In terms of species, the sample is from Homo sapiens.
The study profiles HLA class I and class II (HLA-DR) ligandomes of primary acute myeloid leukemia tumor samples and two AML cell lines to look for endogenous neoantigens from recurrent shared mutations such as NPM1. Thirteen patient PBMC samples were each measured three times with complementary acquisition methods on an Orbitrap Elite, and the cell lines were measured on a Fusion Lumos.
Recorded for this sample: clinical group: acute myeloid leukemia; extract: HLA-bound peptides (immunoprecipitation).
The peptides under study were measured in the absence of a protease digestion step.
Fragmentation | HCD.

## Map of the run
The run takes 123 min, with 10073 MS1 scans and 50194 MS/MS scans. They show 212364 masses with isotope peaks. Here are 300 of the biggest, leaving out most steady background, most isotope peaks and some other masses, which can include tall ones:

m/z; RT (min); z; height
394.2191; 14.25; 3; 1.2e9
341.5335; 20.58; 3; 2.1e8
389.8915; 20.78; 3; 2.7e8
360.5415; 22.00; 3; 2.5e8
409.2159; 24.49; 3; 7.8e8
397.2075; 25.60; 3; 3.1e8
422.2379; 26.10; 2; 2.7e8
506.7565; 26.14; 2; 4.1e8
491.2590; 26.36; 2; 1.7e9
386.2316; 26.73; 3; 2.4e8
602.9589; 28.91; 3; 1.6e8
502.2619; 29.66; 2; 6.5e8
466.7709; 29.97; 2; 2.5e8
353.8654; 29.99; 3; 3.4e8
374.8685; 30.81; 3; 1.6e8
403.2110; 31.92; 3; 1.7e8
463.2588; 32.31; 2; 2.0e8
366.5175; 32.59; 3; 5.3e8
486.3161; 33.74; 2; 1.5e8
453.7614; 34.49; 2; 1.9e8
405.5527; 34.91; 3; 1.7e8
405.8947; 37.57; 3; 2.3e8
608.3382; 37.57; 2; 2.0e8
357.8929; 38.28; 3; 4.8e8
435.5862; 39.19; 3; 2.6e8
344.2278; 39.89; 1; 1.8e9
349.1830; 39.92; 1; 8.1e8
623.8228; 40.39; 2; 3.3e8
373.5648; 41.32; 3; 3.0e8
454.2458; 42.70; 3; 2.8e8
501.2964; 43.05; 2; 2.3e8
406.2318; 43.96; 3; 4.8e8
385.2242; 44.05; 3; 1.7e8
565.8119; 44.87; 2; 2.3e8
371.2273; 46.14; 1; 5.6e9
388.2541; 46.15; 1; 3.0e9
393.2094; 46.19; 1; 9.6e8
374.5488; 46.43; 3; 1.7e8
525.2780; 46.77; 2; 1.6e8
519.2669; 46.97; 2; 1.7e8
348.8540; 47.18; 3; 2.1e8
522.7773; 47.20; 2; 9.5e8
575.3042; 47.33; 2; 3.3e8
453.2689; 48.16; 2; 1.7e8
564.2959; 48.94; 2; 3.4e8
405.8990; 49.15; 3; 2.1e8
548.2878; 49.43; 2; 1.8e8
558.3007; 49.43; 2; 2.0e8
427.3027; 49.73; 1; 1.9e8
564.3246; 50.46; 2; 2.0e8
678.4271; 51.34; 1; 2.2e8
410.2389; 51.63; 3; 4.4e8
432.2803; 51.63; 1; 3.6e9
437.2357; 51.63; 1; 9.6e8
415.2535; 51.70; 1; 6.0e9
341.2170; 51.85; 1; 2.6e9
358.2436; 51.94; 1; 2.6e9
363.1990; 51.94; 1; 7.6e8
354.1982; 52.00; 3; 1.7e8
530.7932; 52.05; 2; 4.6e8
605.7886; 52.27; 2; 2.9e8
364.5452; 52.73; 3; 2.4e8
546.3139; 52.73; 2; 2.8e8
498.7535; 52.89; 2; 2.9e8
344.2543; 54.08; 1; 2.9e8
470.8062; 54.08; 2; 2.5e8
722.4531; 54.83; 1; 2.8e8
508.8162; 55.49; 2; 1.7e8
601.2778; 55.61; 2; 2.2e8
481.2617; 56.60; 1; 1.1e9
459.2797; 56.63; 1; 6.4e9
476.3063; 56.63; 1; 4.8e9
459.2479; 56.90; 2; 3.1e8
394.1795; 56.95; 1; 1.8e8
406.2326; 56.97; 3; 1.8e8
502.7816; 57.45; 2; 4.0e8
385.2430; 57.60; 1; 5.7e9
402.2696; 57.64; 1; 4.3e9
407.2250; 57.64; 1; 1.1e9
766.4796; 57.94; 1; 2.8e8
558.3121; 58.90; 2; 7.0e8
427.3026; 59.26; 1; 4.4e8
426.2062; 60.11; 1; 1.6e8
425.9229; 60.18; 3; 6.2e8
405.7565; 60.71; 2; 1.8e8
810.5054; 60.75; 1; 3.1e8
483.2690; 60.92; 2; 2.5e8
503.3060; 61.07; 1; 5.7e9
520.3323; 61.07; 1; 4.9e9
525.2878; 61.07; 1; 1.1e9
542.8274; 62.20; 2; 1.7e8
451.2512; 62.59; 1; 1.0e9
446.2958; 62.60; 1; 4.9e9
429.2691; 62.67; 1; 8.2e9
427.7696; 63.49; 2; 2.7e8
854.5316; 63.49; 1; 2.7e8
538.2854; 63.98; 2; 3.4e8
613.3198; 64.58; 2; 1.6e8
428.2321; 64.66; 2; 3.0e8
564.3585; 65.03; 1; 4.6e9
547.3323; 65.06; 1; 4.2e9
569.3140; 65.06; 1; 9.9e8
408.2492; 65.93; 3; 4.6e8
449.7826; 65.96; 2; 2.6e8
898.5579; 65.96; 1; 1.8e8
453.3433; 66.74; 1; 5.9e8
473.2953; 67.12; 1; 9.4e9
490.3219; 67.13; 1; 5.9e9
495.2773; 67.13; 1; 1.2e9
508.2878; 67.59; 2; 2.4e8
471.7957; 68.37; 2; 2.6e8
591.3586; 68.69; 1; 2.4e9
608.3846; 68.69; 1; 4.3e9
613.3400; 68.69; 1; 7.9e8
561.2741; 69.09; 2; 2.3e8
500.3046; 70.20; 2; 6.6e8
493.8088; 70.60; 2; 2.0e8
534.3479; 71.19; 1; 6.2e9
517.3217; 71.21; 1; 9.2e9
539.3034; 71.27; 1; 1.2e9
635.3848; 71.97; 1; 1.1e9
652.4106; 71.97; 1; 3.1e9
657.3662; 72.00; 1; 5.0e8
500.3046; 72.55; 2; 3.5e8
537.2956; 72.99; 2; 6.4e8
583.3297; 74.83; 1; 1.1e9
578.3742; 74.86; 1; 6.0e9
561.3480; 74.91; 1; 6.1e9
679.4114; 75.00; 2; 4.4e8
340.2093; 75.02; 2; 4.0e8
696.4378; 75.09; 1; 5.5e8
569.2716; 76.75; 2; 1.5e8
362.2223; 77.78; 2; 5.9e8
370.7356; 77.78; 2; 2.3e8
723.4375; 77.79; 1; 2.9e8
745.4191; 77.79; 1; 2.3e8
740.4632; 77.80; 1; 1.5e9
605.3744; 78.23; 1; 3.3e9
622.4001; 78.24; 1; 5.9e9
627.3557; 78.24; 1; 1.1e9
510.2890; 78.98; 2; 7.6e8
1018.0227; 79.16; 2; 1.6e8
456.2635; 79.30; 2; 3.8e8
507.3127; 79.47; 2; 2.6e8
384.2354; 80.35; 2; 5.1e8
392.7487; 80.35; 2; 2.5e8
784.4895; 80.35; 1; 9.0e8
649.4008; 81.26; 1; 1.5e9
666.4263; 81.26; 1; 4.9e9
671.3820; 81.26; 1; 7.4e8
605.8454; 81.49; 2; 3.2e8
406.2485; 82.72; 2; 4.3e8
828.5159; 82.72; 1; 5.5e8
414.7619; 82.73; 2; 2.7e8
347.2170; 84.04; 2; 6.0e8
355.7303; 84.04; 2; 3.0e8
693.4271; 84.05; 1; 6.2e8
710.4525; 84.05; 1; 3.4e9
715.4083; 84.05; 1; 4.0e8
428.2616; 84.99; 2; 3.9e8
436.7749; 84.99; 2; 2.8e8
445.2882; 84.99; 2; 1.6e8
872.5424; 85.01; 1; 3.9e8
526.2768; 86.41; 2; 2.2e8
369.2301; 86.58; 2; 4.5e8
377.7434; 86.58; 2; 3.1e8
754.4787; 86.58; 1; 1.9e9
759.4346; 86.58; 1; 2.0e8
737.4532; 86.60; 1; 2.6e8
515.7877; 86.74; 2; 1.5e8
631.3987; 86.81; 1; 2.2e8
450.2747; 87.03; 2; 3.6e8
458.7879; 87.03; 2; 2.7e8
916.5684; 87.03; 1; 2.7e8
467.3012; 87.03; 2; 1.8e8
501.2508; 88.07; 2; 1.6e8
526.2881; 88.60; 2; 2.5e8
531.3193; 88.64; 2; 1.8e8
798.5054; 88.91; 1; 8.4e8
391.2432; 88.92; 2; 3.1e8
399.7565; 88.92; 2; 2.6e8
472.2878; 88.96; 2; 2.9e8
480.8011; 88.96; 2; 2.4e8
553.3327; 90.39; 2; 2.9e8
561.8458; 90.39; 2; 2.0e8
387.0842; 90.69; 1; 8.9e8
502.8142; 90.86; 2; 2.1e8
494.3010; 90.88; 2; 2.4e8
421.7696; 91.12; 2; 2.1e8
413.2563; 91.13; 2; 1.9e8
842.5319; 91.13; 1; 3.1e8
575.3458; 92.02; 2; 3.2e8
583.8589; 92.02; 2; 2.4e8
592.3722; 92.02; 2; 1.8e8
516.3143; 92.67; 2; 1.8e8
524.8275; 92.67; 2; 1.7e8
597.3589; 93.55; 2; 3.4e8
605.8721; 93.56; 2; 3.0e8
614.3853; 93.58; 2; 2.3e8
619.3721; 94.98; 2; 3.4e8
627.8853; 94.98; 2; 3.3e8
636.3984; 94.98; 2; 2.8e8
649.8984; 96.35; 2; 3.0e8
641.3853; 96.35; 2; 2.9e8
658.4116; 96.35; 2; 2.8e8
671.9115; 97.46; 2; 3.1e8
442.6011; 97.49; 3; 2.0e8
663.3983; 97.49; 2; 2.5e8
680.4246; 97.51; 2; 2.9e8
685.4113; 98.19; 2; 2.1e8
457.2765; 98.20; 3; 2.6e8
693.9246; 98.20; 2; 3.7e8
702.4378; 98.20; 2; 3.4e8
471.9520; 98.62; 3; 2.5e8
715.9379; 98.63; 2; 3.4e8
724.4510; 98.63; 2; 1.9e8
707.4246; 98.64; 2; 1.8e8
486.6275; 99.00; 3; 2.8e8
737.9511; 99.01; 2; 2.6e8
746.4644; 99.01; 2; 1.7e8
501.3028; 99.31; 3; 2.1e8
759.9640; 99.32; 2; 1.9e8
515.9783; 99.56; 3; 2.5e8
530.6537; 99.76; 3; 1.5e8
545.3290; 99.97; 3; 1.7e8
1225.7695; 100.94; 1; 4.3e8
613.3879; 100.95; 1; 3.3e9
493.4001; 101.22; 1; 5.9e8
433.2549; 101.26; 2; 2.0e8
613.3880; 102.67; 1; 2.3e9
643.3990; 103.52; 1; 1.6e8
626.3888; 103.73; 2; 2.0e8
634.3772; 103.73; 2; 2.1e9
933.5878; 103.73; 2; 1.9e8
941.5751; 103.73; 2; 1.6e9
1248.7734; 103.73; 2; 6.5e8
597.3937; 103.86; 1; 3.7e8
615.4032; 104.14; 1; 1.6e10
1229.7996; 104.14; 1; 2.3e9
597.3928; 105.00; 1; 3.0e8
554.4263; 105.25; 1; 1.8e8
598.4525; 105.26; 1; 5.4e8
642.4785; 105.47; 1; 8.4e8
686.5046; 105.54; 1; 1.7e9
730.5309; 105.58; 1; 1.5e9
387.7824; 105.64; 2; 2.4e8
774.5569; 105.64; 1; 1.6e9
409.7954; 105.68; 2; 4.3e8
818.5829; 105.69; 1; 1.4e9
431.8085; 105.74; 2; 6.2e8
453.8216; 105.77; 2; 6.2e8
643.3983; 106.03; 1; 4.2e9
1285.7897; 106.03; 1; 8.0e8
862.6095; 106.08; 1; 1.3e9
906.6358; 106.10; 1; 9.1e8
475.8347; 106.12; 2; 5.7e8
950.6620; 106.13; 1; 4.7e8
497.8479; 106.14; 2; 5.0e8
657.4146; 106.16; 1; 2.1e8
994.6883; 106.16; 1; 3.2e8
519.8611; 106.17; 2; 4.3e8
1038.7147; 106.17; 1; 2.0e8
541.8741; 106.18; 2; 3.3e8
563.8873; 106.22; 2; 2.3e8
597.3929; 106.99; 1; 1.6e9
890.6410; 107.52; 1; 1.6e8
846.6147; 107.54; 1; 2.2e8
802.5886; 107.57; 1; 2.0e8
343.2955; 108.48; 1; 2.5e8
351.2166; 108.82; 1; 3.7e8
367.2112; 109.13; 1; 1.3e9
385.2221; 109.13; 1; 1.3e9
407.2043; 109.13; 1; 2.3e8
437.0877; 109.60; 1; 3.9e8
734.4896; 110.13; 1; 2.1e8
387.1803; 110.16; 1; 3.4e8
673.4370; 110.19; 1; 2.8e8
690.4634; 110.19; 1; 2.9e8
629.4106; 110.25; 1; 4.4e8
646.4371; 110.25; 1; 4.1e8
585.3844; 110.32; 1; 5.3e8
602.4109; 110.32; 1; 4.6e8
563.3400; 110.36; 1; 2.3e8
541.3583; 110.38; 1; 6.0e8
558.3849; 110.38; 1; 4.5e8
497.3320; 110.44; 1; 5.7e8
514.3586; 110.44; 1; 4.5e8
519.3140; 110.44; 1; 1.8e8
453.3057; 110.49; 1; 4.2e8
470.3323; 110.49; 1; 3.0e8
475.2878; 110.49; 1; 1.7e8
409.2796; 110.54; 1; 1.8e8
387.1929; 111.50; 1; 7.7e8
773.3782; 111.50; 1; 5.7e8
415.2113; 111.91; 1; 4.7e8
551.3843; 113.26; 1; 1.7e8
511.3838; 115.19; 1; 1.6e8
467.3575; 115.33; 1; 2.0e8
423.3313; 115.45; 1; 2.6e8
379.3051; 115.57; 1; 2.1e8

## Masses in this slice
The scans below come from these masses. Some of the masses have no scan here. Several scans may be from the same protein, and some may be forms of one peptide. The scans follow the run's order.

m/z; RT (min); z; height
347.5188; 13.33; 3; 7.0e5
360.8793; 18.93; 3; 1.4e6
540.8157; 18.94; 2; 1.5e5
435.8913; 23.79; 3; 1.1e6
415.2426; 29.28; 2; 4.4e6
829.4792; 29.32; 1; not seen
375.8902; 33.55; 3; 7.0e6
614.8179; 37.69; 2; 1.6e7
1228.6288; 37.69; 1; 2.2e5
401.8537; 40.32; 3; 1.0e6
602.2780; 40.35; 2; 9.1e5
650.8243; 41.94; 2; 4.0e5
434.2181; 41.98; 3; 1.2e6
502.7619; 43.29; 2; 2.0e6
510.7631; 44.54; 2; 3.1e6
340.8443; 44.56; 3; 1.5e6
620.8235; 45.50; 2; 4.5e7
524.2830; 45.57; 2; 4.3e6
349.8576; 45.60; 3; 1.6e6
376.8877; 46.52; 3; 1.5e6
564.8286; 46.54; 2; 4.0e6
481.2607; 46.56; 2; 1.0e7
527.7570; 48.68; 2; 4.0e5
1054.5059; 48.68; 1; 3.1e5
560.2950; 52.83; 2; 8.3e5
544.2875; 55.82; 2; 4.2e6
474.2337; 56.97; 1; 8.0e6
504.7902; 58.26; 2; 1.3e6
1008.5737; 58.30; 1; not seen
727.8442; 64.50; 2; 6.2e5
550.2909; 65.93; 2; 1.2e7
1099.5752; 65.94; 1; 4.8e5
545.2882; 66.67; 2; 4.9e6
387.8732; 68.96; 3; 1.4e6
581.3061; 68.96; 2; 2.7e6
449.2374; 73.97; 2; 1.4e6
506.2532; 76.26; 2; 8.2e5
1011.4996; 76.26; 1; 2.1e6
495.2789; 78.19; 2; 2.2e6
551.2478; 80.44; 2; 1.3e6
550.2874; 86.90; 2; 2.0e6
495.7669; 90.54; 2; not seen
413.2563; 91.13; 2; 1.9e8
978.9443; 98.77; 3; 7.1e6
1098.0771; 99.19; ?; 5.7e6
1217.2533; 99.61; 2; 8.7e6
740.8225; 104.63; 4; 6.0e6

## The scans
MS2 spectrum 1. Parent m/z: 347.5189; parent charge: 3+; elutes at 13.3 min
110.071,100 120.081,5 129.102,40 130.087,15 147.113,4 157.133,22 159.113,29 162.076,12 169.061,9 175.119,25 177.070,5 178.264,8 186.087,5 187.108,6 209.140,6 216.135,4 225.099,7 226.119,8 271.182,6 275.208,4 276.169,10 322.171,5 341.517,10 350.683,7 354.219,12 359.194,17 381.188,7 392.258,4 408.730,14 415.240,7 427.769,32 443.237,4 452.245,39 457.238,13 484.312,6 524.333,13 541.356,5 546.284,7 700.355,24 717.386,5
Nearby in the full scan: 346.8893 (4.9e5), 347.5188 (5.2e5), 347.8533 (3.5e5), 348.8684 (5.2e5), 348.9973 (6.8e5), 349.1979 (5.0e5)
Fragment matches: 175.119: y1+ +R | 276.169: y2+ +T | 717.386: y6+ | 359.194: y6++ | 408.730: y7++ +V | 452.245: y8++ +S | 225.099: b2+ +HS | 381.188: b4+ +VG | 415.240: y3-NH3+ | 546.284: y4-NH3+ | 322.171: y5-NH3++ | 700.355: y6-NH3+ | 350.683: y6-NH3++ | 443.237: y8-H2O++ | 341.517: precursor-H2O+++ | 159.113: internal SV-CO | 187.108: internal SV | 110.071: imm. H
Top candidate: HSVGPMRTR, 0.99

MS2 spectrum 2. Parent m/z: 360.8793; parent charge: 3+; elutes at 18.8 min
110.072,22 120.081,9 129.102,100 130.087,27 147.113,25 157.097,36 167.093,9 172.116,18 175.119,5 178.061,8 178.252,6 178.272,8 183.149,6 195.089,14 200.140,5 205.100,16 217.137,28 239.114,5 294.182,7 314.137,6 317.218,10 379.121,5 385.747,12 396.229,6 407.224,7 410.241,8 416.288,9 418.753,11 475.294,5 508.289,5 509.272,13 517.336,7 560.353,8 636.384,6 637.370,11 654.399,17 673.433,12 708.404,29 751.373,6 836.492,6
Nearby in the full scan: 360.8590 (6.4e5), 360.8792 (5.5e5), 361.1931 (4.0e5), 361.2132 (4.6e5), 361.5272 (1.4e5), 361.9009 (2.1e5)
Fragment matches: 147.113: y1+ +K | 294.182: y2+ +F | 509.272: y4+ +SQ | 637.370: y5+ +K | 708.404: y6+ +A | 836.492: y7+ +K | 418.753: y7++ | 475.294: y8++ +I | 129.102: y1-H2O+ | 130.087: y1-NH3+ | 410.241: y7-NH3++ | 217.137: a2+ | 120.081: imm. F
Top candidate: MIKAKSQFK, 0.99

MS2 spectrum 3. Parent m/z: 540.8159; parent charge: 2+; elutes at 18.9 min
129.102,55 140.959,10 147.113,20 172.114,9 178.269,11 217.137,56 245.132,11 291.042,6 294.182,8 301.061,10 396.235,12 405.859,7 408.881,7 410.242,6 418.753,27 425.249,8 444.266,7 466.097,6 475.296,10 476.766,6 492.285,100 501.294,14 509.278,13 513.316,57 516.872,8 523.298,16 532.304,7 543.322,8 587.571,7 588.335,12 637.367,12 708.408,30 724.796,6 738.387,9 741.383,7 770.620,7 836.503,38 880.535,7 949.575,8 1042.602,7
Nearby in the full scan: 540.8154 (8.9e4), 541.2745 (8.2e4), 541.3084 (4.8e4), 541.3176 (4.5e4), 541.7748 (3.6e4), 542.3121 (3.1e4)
The same neutral mass as scan 2, in a different charge state and at about the same time. The peaks in common include scan 2's y1+, y2+, y4+, y5+, y6+, y7+, y7++ and y8++.
Fragment matches: 147.113: y1+ +K | 294.182: y2+ +F | 509.278: y4+ +SQ | 637.367: y5+ +K | 708.408: y6+ +A | 836.503: y7+ +K | 418.753: y7++ | 949.575: y8+ +I | 475.296: y8++ | 245.132: b2+ +MI | 444.266: b4+ +KA | 129.102: y1-H2O+ | 410.242: y7-NH3++ | 217.137: a2+ | 532.304: precursor-NH3++
Top candidate: MIKAKSQFK, 0.99

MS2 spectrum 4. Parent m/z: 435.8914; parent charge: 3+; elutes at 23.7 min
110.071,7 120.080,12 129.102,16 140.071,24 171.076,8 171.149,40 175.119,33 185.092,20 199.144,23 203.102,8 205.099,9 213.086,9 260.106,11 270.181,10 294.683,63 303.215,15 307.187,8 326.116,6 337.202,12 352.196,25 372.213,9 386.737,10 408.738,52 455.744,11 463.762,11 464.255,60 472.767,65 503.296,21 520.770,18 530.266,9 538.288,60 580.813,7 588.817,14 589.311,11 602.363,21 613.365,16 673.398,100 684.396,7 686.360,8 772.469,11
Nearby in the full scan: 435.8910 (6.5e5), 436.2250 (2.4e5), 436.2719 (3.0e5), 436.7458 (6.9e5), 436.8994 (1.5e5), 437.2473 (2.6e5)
Fragment matches: 175.119: y1+ +R | 303.215: y2+ +K | 294.683: y4++ +ER | 352.196: y5++ +D | 408.738: y6++ +I | 472.767: y7++ +Q | 538.288: y8++ +M | 588.817: y9++ +T | 686.360: y5-NH3+ | 463.762: y7-H2O++ | 464.255: y7-NH3++ | 213.086: b2-H2O+ | 203.102: a2+ | 260.106: internal MQ
Top candidate: ETMQIDERKR, 0.99

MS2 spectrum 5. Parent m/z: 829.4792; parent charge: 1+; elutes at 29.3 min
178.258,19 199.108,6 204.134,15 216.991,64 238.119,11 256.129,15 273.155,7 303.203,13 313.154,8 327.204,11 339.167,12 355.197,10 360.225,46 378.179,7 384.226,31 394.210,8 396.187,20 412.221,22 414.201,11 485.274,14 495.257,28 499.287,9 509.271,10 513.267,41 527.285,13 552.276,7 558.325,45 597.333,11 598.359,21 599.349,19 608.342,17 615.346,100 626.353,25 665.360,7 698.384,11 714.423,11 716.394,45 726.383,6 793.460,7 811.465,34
Fragment matches: 204.134: y2+ +GK | 303.203: y3+ +V | 360.225: y4+ +G | 558.325: y6+ +PT | 615.346: y7+ +G | 716.394: y8+ +T | 527.285: b6+ | 626.353: b7+ +V | 597.333: y7-H2O+ | 698.384: y8-H2O+ | 509.271: b6-H2O+ | 608.342: b7-H2O+ | 665.360: b8-H2O+ | 499.287: a6+ | 598.359: a7+ | 811.465: precursor-H2O+ | 199.108: internal PT | 238.119: internal TGP-H2O | 256.129: internal TGP | 355.197: internal PTGV | 412.221: internal PTGVG
Top candidate: ITGPTGVGK, 0.85; LTGTPGVGK, 0.15
The fragments do not clearly separate these candidates.

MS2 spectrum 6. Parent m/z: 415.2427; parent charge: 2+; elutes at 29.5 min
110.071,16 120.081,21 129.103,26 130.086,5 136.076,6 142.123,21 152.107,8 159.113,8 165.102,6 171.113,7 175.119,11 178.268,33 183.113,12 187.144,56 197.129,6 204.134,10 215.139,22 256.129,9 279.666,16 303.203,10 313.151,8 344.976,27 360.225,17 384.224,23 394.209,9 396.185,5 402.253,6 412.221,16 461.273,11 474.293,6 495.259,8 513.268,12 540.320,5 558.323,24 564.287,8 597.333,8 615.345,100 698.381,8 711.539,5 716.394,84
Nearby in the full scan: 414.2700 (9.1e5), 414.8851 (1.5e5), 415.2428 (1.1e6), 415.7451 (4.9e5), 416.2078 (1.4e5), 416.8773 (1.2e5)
The same neutral mass as scan 5, in a different charge state and at about the same time. Shared peaks include that scan's y2+, y3+, y4+, y6+, y7+ and y8+.
Fragment matches: 204.134: y2+ +GK | 303.203: y3+ +V | 360.225: y4+ +G | 461.273: y5+ +T | 558.323: y6+ +P | 279.666: y6++ | 615.345: y7+ +G | 716.394: y8+ +T | 215.139: b2+ +IT | 129.103: y1-H2O+ | 130.086: y1-NH3+ | 597.333: y7-H2O+ | 698.381: y8-H2O+ | 197.129: b2-H2O+ | 187.144: a2+ | 256.129: internal TGP | 313.151: internal GPTG | 412.221: internal PTGVG
Top candidate: ITGPTGVGK, 0.99

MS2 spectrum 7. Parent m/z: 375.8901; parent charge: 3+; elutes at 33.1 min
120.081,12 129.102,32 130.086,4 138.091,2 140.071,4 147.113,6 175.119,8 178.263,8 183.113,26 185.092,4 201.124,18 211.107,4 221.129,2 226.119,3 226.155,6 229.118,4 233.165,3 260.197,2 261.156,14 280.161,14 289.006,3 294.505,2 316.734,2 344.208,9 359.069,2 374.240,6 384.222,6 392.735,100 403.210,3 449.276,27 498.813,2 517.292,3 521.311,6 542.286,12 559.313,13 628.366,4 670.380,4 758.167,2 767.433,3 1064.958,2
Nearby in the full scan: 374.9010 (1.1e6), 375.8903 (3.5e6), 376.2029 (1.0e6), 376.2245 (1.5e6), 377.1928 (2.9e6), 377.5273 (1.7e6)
Fragment matches: 175.119: y1+ +R | 559.313: y4+ +PRM | 280.161: y4++ | 344.208: y5++ +K | 392.735: y6++ +P | 449.276: y7++ +L | 498.813: y8++ +V | 229.118: b2+ +EV | 542.286: y4-NH3+ | 670.380: y5-NH3+ | 767.433: y6-NH3+ | 384.222: y6-NH3++ | 211.107: b2-H2O+ | 201.124: a2+ | 226.155: internal PK
Top candidate: EVLPKPRMR, 0.99

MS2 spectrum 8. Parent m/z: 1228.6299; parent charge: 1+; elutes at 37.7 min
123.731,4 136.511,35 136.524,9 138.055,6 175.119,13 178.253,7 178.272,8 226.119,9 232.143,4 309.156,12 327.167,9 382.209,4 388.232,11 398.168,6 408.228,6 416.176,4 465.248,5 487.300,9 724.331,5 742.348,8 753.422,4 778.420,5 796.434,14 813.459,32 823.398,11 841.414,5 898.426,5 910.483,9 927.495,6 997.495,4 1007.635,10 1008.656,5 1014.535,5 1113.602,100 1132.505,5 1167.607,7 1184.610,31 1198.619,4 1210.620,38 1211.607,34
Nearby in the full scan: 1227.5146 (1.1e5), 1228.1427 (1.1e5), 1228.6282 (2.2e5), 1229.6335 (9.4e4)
Fragment matches: 175.119: y1+ +R | 232.143: y2+ +G | 388.232: y4+ +GV | 487.300: y5+ +V | 813.459: y8+ +PQT | 927.495: y9+ +N | 1014.535: y10+ +S | 1113.602: y11+ +V | 416.176: b4+ | 742.348: b7+ +PQT | 841.414: b8+ +V | 898.426: b9+ +G | 997.495: b10+ +V | 796.434: y8-NH3+ | 910.483: y9-NH3+ | 724.331: b7-H2O+ | 823.398: b8-H2O+ | 1210.620: precursor-H2O+ | 1211.607: precursor-NH3+ | 226.119: internal PQ | 309.156: internal PQT-H2O | 327.167: internal PQT
Top candidate: DVSNPQTVGVGR, 0.99

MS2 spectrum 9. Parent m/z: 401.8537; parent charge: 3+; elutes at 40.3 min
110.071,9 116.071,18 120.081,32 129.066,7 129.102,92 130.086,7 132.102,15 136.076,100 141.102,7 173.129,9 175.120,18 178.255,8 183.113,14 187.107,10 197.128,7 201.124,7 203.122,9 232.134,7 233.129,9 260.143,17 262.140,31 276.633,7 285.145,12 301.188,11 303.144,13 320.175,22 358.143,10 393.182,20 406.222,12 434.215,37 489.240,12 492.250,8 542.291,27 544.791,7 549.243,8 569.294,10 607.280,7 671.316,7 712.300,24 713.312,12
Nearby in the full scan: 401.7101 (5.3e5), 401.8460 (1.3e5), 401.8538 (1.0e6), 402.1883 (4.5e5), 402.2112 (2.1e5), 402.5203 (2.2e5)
Fragment matches: 262.140: y2+ +KD | 393.182: y3+ +M | 492.250: y4+ +V | 607.280: y5+ +D | 320.175: b2+ +YR | 434.215: b3+ +N | 712.300: b5+ +YD | 303.144: b2-NH3+ | 406.222: a3+ | 549.243: internal RNYD | 136.076: imm. Y
Top candidate: YRNYDVMKD, 0.99

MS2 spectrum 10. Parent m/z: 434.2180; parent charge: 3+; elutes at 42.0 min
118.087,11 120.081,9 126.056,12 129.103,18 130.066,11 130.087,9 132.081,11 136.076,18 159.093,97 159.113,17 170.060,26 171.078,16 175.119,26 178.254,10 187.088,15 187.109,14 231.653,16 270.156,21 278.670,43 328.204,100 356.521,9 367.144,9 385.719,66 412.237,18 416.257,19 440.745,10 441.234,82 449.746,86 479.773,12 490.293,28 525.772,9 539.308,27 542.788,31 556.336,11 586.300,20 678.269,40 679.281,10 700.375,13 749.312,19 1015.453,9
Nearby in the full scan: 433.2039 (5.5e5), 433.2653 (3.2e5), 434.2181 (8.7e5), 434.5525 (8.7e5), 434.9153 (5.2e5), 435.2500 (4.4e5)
Fragment matches: 175.119: y1+ +R | 556.336: y4+ +PQR | 278.670: y4++ | 328.204: y5++ +V | 385.719: y6++ +D | 449.746: y7++ +Q | 542.788: y8++ +W | 586.300: y9++ +S | 539.308: y4-NH3+ | 270.156: y4-NH3++ | 440.745: y7-H2O++ | 441.234: y7-NH3++ | 159.093: imm. W
Top candidate: ESWQDVPQRR, 0.99

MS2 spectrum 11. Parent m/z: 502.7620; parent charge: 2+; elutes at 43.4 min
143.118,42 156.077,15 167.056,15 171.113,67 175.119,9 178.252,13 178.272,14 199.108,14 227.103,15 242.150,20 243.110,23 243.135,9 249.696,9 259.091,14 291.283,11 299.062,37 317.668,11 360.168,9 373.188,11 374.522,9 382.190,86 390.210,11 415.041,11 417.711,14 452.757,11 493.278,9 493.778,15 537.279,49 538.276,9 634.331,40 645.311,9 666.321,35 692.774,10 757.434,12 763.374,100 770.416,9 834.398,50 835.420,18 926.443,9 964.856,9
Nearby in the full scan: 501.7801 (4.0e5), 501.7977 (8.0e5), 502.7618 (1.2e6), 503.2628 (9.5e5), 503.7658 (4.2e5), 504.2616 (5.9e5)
Fragment matches: 175.119: y1+ +R | 390.210: y3+ +TN | 537.279: y4+ +F | 666.321: y5+ +E | 763.374: y6+ +P | 382.190: y6++ | 417.711: y7++ +A | 171.113: b2+ +AV | 242.150: b3+ +A | 143.118: a2+ | 199.108: internal PE-CO | 227.103: internal PE
Top candidate: AVAPEFTNR, 0.99

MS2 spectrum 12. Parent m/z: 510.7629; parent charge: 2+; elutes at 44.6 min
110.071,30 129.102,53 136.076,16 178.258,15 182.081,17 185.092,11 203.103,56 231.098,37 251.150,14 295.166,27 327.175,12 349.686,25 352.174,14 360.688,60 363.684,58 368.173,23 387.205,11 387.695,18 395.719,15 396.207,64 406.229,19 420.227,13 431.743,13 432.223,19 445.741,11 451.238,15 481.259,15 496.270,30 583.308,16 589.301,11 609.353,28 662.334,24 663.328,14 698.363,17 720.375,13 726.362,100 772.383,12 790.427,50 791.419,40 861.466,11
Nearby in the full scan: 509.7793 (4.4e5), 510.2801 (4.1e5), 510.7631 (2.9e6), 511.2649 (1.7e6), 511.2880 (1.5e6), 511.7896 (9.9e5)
Fragment matches: 182.081: y1+ +Y | 295.166: y2+ +I | 432.223: y3+ +H | 662.334: y5+ +MV | 790.427: y6+ +K | 395.719: y6++ | 231.098: b2+ +TE | 589.301: b5+ +KMV | 726.362: b6+ +H | 363.684: b6++ | 420.227: b7++ +I | 387.205: y6-NH3++ | 451.238: y7-H2O++ | 203.103: a2+ | 698.363: a6+ | 251.150: internal HI | 368.173: internal MVH | 481.259: internal MVHI | 496.270: internal KMVH | 110.071: imm. H | 136.076: imm. Y
Top candidate: TEKMVHIY, 0.99

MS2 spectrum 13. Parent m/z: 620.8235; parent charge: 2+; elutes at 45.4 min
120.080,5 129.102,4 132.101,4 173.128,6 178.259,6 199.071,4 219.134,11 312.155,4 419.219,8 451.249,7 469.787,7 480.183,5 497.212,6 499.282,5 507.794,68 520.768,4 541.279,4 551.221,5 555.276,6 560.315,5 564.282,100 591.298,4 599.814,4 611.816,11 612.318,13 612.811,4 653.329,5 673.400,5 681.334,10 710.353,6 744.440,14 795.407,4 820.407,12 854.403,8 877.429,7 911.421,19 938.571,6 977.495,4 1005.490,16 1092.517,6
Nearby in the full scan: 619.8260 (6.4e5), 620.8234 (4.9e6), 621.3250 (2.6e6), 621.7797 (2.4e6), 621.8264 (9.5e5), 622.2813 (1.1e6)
Fragment matches: 132.101: y1+ +L | 219.134: y2+ +S | 560.315: y5+ +RGQ | 673.400: y6+ +L | 744.440: y7+ +A | 507.794: y9++ +NR | 497.212: b4+ | 681.334: b6+ +AL | 419.219: b7++ +R | 555.276: b10++ +GQS | 499.282: y9-NH3++ | 480.183: b4-NH3+ | 551.221: b5-NH3+ | 820.407: b7-NH3+ | 877.429: b8-NH3+ | 1005.490: b9-NH3+ | 1092.517: b10-NH3+ | 199.071: a2+ | 611.816: precursor-H2O++ | 612.318: precursor-H2O++ M+1
Top candidate: (pyro)-QDNRALRGQSL, 0.99

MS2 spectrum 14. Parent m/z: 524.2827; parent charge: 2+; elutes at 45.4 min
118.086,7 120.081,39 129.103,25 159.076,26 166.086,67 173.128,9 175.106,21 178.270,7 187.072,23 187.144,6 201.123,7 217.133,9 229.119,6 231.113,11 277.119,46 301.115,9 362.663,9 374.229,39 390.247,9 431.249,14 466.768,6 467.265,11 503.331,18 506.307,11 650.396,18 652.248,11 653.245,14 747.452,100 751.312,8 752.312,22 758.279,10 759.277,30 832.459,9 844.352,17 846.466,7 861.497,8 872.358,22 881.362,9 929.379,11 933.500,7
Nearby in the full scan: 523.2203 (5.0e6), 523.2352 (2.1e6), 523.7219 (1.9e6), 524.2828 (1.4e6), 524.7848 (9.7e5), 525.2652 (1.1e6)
Fragment matches: 390.247: y3+ +SKR | 503.331: y4+ +L | 650.396: y5+ +F | 747.452: y6+ +P | 374.229: y6++ | 861.497: y7+ +N | 431.249: y7++ | 466.768: y8++ +A | 187.072: b2+ +DA | 301.115: b3+ +N | 159.076: a2+ | 173.128: internal LS-CO | 201.123: internal LS | 120.081: imm. F
Top candidate: DANPFLSKR, 0.99

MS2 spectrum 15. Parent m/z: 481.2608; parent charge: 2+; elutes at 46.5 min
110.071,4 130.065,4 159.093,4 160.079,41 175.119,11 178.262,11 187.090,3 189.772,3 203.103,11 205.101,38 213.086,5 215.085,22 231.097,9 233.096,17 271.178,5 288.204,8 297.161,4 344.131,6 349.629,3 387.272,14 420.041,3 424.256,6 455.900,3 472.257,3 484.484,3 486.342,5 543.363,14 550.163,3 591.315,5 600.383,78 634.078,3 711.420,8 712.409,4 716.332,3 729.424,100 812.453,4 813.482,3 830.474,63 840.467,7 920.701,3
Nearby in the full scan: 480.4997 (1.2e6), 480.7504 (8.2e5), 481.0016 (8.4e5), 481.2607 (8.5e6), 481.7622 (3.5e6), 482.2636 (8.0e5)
Fragment matches: 175.119: y1+ +R | 288.204: y2+ +L | 387.272: y3+ +V | 486.342: y4+ +V | 543.363: y5+ +G | 600.383: y6+ +G | 729.424: y7+ +E | 830.474: y8+ +T | 233.096: b2+ +MT | 271.178: y2-NH3+ | 711.420: y7-H2O+ | 215.085: b2-H2O+ | 344.131: b3-H2O+ | 205.101: a2+ | 472.257: precursor-H2O++ | 203.103: internal TE-CO | 213.086: internal TE-H2O | 231.097: internal TE
Top candidate: MTEGGVVLR, 0.99

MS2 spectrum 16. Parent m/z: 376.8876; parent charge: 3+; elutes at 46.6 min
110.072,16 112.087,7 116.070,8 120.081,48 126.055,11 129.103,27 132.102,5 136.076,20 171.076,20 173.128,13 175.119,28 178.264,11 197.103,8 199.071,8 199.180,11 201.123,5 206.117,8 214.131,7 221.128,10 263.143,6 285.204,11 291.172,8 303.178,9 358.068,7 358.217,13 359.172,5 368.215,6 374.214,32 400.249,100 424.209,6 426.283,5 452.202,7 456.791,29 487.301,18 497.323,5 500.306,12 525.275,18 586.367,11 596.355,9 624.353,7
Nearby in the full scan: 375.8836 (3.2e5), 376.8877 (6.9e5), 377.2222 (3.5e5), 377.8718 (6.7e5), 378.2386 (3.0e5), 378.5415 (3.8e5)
Fragment matches: 175.119: y1+ +R | 303.178: y2+ +Q | 374.214: y3+ +A | 487.301: y4+ +L | 586.367: y5+ +V | 400.249: y7++ +GR | 456.791: y8++ +I | 500.306: y9++ +S | 199.071: b2-H2O+ | 525.275: b5-H2O+ | 263.143: b5-H2O++ | 624.353: b6-H2O+ | 173.128: internal SI-CO | 201.123: internal SI | 214.131: internal GR | 426.283: internal IGRV | 112.087: imm. R-NH3
Top candidate: ESIGRVLAQR, 0.99

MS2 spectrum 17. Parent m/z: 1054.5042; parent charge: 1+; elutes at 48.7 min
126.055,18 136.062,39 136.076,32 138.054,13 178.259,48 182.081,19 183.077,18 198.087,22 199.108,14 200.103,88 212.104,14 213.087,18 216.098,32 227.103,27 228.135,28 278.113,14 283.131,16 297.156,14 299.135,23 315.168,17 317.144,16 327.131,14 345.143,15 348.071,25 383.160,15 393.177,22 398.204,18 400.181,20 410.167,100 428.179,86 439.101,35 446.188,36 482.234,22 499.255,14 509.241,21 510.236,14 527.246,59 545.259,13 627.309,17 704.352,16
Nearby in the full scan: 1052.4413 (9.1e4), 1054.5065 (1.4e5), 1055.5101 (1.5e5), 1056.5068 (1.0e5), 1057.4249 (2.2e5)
Fragment matches: 182.081: y1+ +Y | 283.131: y2+ +T | 345.143: b3+ +ETN | 446.188: b4+ +T | 545.259: b5+ +V | 393.177: y3-H2O+ | 428.179: b4-H2O+ | 527.246: b5-H2O+ | 627.309: b6-NH3+ | 317.144: a3+ | 297.156: internal NTV-H2O | 315.168: internal NTV | 136.076: imm. Y
Top candidate: ETNTVVQTY, 0.99

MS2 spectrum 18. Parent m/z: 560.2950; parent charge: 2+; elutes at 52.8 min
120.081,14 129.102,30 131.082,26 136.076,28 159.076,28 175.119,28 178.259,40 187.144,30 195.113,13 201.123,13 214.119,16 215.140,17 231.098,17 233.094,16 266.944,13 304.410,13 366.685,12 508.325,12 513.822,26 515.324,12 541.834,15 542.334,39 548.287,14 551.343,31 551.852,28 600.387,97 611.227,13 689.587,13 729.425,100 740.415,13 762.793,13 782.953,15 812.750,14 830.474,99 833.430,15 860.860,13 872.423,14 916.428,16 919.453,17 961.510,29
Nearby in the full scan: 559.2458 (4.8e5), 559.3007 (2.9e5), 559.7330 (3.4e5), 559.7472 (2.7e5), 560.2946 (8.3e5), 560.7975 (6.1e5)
Relative to scan 15, this peptide measures about 158.07 Da heavier. Shared peaks include that scan's y1+, y6+, y7+ and y8+.
Fragment matches: 175.119: y1+ +R | 600.387: y6+ | 729.425: y7+ +E | 830.474: y8+ +T | 961.510: y9+ +M | 159.076: b2+ +SA | 131.082: a2+ | 214.119: internal GGV | 231.098: internal TE | 233.094: internal MT
Top candidate: SAMTEGGVVLR, 0.99

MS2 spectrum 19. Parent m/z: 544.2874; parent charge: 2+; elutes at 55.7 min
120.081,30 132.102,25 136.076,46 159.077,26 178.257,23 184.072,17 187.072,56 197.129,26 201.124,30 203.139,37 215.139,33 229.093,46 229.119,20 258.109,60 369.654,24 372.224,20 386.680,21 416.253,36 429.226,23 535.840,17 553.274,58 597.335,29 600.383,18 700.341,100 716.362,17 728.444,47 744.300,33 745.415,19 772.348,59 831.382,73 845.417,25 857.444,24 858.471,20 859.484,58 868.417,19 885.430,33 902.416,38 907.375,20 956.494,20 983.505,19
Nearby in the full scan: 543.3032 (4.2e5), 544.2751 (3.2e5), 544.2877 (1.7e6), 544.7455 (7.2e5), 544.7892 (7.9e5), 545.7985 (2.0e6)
Fragment matches: 132.102: y1+ +L | 203.139: y2+ +A | 600.383: y5+ +RQL | 728.444: y6+ +Q | 859.484: y7+ +M | 229.093: b2+ +NN | 772.348: b6+ | 386.680: b6++ | 885.430: b7+ +L | 956.494: y8-NH3+ | 868.417: b7-NH3+ | 857.444: a7+
Top candidate: NNMQRQLAL, 0.99
Another precursor seems to contribute: DAAMFYTNR (2+, m/z 544.75): 187.072: b2+ | 258.109: b3+ | 553.274: y4+ | 700.341: y5+ | 831.382: y6+ | 902.416: y7+

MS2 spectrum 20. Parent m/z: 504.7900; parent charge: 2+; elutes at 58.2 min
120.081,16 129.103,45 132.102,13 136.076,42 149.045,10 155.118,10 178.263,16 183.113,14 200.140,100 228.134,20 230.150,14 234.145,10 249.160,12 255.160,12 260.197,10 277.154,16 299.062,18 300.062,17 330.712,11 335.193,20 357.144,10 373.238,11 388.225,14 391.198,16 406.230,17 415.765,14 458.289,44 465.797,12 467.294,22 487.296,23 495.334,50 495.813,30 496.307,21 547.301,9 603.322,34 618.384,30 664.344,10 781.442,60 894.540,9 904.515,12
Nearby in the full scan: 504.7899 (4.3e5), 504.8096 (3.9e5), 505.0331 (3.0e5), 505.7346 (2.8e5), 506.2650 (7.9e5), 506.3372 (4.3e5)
Fragment matches: 234.145: y2+ +SK | 335.193: y3+ +T | 406.230: y4+ +A | 618.384: y6+ +LV | 781.442: y7+ +Y | 894.540: y8+ +L | 228.134: b2+ +NL | 391.198: b3+ +Y | 129.103: y1-H2O+ | 200.140: a2+ | 249.160: internal LY-CO | 277.154: internal LY | 136.076: imm. Y
Top candidate: NLYLVATSK, 0.99

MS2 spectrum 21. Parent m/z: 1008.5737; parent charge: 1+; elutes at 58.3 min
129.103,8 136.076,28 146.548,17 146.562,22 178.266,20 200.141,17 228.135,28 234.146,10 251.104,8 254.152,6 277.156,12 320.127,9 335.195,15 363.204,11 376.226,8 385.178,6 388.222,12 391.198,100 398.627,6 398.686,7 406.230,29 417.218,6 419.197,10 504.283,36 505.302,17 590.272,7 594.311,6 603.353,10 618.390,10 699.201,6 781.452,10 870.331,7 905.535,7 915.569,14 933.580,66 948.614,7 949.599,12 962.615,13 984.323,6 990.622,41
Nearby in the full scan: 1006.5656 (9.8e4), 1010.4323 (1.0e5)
The same neutral mass as scan 20, at another charge and at about the same time. Recurring here: scan 20's b2+, b3+, y2+, y3+, y4+, y6+ and y7+.
Fragment matches: 234.146: y2+ +SK | 335.195: y3+ +T | 406.230: y4+ +A | 505.302: y5+ +V | 618.390: y6+ +L | 781.452: y7+ +Y | 228.135: b2+ +NL | 391.198: b3+ +Y | 504.283: b4+ +L | 603.353: b5+ +V | 129.103: y1-H2O+ | 388.222: y4-H2O+ | 200.141: a2+ | 363.204: a3+ | 277.156: internal LY | 376.226: internal YLV | 136.076: imm. Y
Top candidate: NLYLVATSK, 0.99

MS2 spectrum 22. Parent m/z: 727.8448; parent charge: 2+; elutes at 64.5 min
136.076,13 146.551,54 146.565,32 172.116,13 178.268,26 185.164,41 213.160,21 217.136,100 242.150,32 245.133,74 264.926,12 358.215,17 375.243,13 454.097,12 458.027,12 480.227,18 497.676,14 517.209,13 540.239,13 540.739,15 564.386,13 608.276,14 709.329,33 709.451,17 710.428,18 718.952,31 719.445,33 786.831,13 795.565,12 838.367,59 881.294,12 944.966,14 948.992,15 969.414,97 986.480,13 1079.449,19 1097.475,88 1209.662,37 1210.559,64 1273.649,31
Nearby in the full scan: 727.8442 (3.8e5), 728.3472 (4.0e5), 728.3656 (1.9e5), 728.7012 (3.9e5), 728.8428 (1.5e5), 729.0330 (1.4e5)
Fragment matches: 480.227: y4+ | 608.276: y5+ +Q | 709.329: y6+ +T | 838.367: y7+ +E | 969.414: y8+ +M | 1097.475: y9+ +Q | 1210.559: y10+ +I | 245.133: b2+ +MI | 358.215: b3+ +I | 1079.449: y9-H2O+ | 540.239: y9-H2O++ | 217.136: a2+ | 242.150: internal IQ | 540.739: y9-H2O++ M+1
Top candidate: MIIQMETQSSMR, 0.99

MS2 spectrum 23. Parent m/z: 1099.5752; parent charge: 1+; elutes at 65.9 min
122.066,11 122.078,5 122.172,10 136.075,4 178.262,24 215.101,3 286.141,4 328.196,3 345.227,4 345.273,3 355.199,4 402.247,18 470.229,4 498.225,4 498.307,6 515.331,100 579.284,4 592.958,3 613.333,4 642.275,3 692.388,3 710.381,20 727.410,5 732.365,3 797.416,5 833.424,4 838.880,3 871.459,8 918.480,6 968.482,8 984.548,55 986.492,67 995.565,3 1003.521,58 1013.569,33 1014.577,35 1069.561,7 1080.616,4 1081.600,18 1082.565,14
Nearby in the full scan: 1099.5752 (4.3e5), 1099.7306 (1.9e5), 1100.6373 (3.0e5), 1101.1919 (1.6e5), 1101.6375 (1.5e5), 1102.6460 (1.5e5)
Fragment matches: 345.227: y3+ +GRL | 515.331: y5+ +GL | 727.410: y7+ +PD | 984.548: y10+ +VAS | 215.101: b2+ +DV | 286.141: b3+ +A | 470.229: b5+ +SP | 642.275: b7+ +DG | 968.482: b10+ +LGR | 498.307: y5-NH3+ | 613.333: y6-NH3+ | 710.381: y7-NH3+ | 797.416: y8-NH3+ | 1082.565: precursor-NH3+ | 355.199: internal VASP
Top candidate: DVASPDGLGRL, 0.99

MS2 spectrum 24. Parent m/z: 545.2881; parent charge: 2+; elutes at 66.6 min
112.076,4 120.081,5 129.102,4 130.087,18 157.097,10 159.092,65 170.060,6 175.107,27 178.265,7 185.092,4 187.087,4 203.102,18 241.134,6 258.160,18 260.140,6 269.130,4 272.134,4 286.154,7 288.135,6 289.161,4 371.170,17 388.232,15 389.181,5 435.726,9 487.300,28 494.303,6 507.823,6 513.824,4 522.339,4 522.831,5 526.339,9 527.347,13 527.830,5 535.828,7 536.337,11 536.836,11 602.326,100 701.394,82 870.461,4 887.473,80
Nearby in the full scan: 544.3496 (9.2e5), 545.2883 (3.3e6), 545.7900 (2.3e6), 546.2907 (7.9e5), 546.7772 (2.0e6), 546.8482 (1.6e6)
Fragment matches: 289.161: y2+ +NR | 388.232: y3+ +V | 487.300: y4+ +V | 602.326: y5+ +D | 701.394: y6+ +V | 887.473: y7+ +W | 203.102: b2+ +TT | 389.181: b3+ +W | 272.134: y2-NH3+ | 435.726: y7-NH3++ | 185.092: b2-H2O+ | 371.170: b3-H2O+ | 175.107: a2+ | 258.160: internal WV-CO | 260.140: internal TW-CO | 286.154: internal WV | 288.135: internal TW | 159.092: imm. W
Top candidate: TTWVDVVNR, 0.99

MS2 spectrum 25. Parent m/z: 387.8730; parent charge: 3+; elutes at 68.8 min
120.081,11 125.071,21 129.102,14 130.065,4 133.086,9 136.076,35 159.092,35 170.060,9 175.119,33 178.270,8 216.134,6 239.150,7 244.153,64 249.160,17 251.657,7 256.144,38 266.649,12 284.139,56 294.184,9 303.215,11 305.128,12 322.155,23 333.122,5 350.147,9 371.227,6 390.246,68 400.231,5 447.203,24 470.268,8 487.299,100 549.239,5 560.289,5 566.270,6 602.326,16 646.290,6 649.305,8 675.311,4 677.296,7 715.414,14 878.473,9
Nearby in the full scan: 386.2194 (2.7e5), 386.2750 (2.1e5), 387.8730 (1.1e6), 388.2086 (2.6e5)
Fragment matches: 175.119: y1+ +R | 303.215: y2+ +K | 390.246: y3+ +S | 487.299: y4+ +P | 244.153: y4++ | 602.326: y5+ +D | 715.414: y6+ +I | 878.473: y7+ +Y | 284.139: b2+ +PW | 447.203: b3+ +Y | 560.289: b4+ +I | 675.311: b5+ +D | 470.268: y4-NH3+ | 256.144: a2+ | 216.134: internal SK | 322.155: internal WY-CO | 350.147: internal WY | 136.076: imm. Y | 159.092: imm. W
Top candidate: PWYIDPSKR, 0.99

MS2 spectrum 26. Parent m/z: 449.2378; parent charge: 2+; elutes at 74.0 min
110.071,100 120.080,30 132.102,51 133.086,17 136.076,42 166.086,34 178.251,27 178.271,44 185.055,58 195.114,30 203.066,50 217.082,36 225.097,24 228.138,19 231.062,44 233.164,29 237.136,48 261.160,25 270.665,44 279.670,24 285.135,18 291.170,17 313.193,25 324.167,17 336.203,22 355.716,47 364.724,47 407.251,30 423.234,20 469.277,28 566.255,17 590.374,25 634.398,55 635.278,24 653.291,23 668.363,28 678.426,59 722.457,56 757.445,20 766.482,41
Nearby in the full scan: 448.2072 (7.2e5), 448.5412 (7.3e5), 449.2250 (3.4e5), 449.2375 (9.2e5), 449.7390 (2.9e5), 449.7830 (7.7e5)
Fragment matches: 132.102: y1+ +L | 469.277: y4+ +HSL | 231.062: b2+ +DD | 566.255: b5+ +VVH | 653.291: b6+ +S | 635.278: b6-H2O+ | 203.066: a2+ | 324.167: internal VHS | 336.203: internal VVH | 423.234: internal VVHS | 110.071: imm. H
Top candidate: DDVVHSLL, 0.98

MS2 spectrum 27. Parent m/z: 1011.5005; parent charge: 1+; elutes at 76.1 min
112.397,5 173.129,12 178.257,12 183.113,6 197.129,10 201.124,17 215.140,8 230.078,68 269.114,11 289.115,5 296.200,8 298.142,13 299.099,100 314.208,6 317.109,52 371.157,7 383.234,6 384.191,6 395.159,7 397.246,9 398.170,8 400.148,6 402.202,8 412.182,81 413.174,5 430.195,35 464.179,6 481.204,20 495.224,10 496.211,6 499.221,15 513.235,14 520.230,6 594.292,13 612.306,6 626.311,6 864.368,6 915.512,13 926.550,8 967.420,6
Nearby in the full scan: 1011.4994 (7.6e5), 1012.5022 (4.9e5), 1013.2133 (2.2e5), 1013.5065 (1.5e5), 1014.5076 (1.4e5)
Fragment matches: 269.114: y2+ +SY | 230.078: b2+ +ND | 317.109: b3+ +S | 430.195: b4+ +I | 412.182: b4-H2O+ | 413.174: b4-NH3+ | 626.311: b6-H2O+ | 289.115: a3+ | 173.129: internal SI-CO | 183.113: internal SI-H2O | 197.129: internal IT-H2O | 201.124: internal SI | 215.140: internal IT | 314.208: internal SII
Top candidate: NDSIITVSY, 0.98

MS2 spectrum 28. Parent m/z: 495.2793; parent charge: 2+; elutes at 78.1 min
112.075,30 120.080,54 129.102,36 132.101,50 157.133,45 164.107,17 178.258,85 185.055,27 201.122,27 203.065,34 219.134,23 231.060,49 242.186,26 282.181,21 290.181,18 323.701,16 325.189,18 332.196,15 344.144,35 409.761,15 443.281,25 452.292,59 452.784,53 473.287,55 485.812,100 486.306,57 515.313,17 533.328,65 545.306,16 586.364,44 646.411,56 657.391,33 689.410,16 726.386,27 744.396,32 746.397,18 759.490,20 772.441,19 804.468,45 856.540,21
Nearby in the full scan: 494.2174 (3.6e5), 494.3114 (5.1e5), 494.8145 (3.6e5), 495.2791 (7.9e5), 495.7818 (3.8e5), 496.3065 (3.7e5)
Fragment matches: 132.101: y1+ +L | 219.134: y2+ +S | 533.328: y5+ +KVS | 646.411: y6+ +L | 759.490: y7+ +L | 231.060: b2+ +DD | 344.144: b3+ +L | 201.122: y2-H2O+ | 515.313: y5-H2O+ | 203.065: a2+
Top candidate: DDLLKVSSL, 0.99

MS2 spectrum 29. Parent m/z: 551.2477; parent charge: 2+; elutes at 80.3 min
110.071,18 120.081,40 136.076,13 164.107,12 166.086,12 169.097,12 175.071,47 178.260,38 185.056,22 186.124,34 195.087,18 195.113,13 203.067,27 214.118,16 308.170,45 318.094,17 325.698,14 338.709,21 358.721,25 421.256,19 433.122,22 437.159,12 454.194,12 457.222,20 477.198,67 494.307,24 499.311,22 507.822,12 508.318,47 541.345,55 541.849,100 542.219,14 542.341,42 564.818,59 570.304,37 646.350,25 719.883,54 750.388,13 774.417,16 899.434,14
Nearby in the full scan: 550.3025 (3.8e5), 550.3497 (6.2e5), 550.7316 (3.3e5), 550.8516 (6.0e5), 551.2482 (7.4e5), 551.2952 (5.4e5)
Fragment matches: 457.222: y4+ | 570.304: y5+ +L | 899.434: y8+ +DDV | 203.067: b2+ +DS | 318.094: b3+ +D | 433.122: b4+ +D | 185.056: b2-H2O+ | 175.071: a2+ | 110.071: imm. H
Top candidate: DSDDVLGHIM, 0.99

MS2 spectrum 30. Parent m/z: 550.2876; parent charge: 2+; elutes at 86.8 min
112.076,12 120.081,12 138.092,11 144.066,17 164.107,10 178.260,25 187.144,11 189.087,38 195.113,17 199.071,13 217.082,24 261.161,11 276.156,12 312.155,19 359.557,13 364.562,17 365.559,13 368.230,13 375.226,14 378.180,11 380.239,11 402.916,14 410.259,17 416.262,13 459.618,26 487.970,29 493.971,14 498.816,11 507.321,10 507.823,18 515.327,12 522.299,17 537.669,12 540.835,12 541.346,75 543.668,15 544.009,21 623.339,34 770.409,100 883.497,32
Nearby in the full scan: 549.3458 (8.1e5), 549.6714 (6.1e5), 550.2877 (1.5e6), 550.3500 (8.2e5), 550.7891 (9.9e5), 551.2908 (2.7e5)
Fragment matches: 276.156: y2+ +EK | 375.226: y3+ +V | 522.299: y4+ +F | 623.339: y5+ +T | 770.409: y6+ +F | 883.497: y7+ +I | 217.082: b2+ +DT | 199.071: b2-H2O+ | 312.155: b3-H2O+ | 189.087: a2+ | 120.081: imm. F
Top candidate: DTIFTFVEK, 0.99

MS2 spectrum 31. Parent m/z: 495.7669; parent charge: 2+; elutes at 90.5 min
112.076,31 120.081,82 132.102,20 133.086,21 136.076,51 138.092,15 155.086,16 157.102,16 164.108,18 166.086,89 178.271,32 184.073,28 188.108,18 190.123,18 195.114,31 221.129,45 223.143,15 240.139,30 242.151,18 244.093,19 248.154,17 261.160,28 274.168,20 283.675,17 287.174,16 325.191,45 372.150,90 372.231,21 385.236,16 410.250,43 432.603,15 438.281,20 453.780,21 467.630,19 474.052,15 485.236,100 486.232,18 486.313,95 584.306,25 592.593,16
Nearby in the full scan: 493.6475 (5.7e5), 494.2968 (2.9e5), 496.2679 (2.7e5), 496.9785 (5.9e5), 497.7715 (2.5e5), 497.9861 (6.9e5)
Fragment matches: 166.086: y1+ +F | 244.093: b2+ +NE | 372.150: b3+ +Q | 485.236: b4+ +I | 584.306: b5+ +V | 261.160: y2-H2O+ | 120.081: imm. F
Top candidate: NEQIVQIF, 0.98

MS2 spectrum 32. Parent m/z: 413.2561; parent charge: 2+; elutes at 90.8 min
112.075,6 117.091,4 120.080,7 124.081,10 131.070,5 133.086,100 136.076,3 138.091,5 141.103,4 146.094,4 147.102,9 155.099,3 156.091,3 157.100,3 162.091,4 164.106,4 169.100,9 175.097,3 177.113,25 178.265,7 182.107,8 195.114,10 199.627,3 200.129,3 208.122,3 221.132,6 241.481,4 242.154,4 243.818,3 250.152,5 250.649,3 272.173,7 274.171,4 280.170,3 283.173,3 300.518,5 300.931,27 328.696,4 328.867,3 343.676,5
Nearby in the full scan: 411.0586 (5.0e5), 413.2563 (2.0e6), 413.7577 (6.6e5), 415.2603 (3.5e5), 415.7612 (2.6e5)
Fragment matches: none made
Top candidate: no confident match

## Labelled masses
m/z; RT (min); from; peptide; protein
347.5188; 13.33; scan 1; HSVGPMRTR; RFWD3
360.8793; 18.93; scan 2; MIKAKSQFK; AP1M1
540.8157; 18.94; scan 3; MIKAKSQFK; AP1M1
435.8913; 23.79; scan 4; ETMQIDERKR; SLU7
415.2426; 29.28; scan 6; ITGPTGVGK; ATAD5
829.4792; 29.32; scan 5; ITGPTGVGK; ATAD5
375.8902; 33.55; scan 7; EVLPKPRMR; COX6C
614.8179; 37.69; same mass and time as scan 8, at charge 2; DVSNPQTVGVGR; SNX3
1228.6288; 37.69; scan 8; DVSNPQTVGVGR; SNX3
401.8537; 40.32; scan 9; YRNYDVMKD; COX6C
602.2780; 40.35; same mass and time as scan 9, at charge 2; YRNYDVMKD; COX6C
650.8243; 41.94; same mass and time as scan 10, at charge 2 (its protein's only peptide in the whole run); ESWQDVPQRR; KMT2B (rests on one peptide)
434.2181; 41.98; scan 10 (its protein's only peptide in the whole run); ESWQDVPQRR; KMT2B (rests on one peptide)
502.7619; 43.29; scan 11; AVAPEFTNR; MRPL18
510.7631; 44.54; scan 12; TEKMVHIY; RFWD3
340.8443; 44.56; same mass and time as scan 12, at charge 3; TEKMVHIY; RFWD3
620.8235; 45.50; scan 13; (pyro)-QDNRALRGQSL; DOT1L
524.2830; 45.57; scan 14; DANPFLSKR; DOT1L
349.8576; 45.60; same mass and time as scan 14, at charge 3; DANPFLSKR; DOT1L
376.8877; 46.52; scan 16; ESIGRVLAQR; MRPL18
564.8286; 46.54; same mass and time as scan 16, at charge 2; ESIGRVLAQR; MRPL18
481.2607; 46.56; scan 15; MTEGGVVLR; MRPL18
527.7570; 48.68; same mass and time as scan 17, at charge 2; ETNTVVQTY; RFWD3
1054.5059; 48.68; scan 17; ETNTVVQTY; RFWD3
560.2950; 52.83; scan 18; SAMTEGGVVLR; MRPL18
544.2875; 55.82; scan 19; NNMQRQLAL; IPO5
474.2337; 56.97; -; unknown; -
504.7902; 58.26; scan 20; NLYLVATSK; AP1M1
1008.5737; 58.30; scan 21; NLYLVATSK; AP1M1
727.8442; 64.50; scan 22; MIIQMETQSSMR; IPO5
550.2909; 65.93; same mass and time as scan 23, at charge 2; DVASPDGLGRL; ZBTB7A
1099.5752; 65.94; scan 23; DVASPDGLGRL; ZBTB7A
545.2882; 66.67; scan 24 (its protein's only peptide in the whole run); TTWVDVVNR; PDZD7 (rests on one peptide)
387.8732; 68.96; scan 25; PWYIDPSKR; SLU7
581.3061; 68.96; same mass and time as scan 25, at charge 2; PWYIDPSKR; SLU7
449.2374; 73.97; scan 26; DDVVHSLL; JMJD1C
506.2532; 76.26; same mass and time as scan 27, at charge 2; NDSIITVSY; ATAD5
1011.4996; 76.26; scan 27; NDSIITVSY; ATAD5
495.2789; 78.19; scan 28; DDLLKVSSL; ATAD5
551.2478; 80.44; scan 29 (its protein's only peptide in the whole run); DSDDVLGHIM; TIMELESS (rests on one peptide)
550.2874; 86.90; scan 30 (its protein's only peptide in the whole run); DTIFTFVEK; THOC1 (rests on one peptide)
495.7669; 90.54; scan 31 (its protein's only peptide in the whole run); NEQIVQIF; ARID4A (rests on one peptide)
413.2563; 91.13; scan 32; likely a PEG-type polymer or detergent, in a series 44.026 Da apart in neutral mass; -
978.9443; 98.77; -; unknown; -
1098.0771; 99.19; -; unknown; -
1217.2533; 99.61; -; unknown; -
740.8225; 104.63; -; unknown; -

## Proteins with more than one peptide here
- Scans 1, 12 and 17: 3 peptides of E3 ubiquitin-protein ligase RFWD3 (RFWD3, Q6PCD5). These scans cover residues 144-152, 528-536 and 764-771 of its 774 residues.
- Scans 2, 3, 20 and 21: 2 peptides of AP-1 complex subunit mu-1 (AP1M1, Q9BXS5). These scans cover residues 64-72 and 294-302 of its 423 residues.
- Scans 4 and 25: 2 peptides of Pre-mRNA-splicing factor SLU7 (SLU7, O95391). These scans cover residues 71-79 and 541-550 of its 586 residues.
- Scans 5, 6, 27 and 28: 3 peptides of ATPase family AAA domain-containing protein 5 (ATAD5, Q96QE3). These scans cover residues 259-267, 547-555 and 1130-1138 of its 1844 residues.
- Scans 7 and 9: 2 peptides of Cytochrome c oxidase subunit 6C (COX6C, P09669). These scans cover residues 4-12 and 53-61 of its 75 residues.
- Scans 11, 15, 16 and 18: 4 peptides of Large ribosomal subunit protein uL18m (MRPL18, Q9H0U6). These scans cover residues 43-51, 126-135 and 163-173 of its 180 residues.
- Scans 13 and 14: 2 peptides of Histone-lysine N-methyltransferase, H3 lysine-79 specific (DOT1L, Q8TEK3). These scans cover residues 587-597 and 1363-1371 of its 1537 residues.
- Scans 19 and 22: 2 peptides of Importin-5 (IPO5, O00410). These scans cover residues 95-106 and 272-280 of its 1097 residues.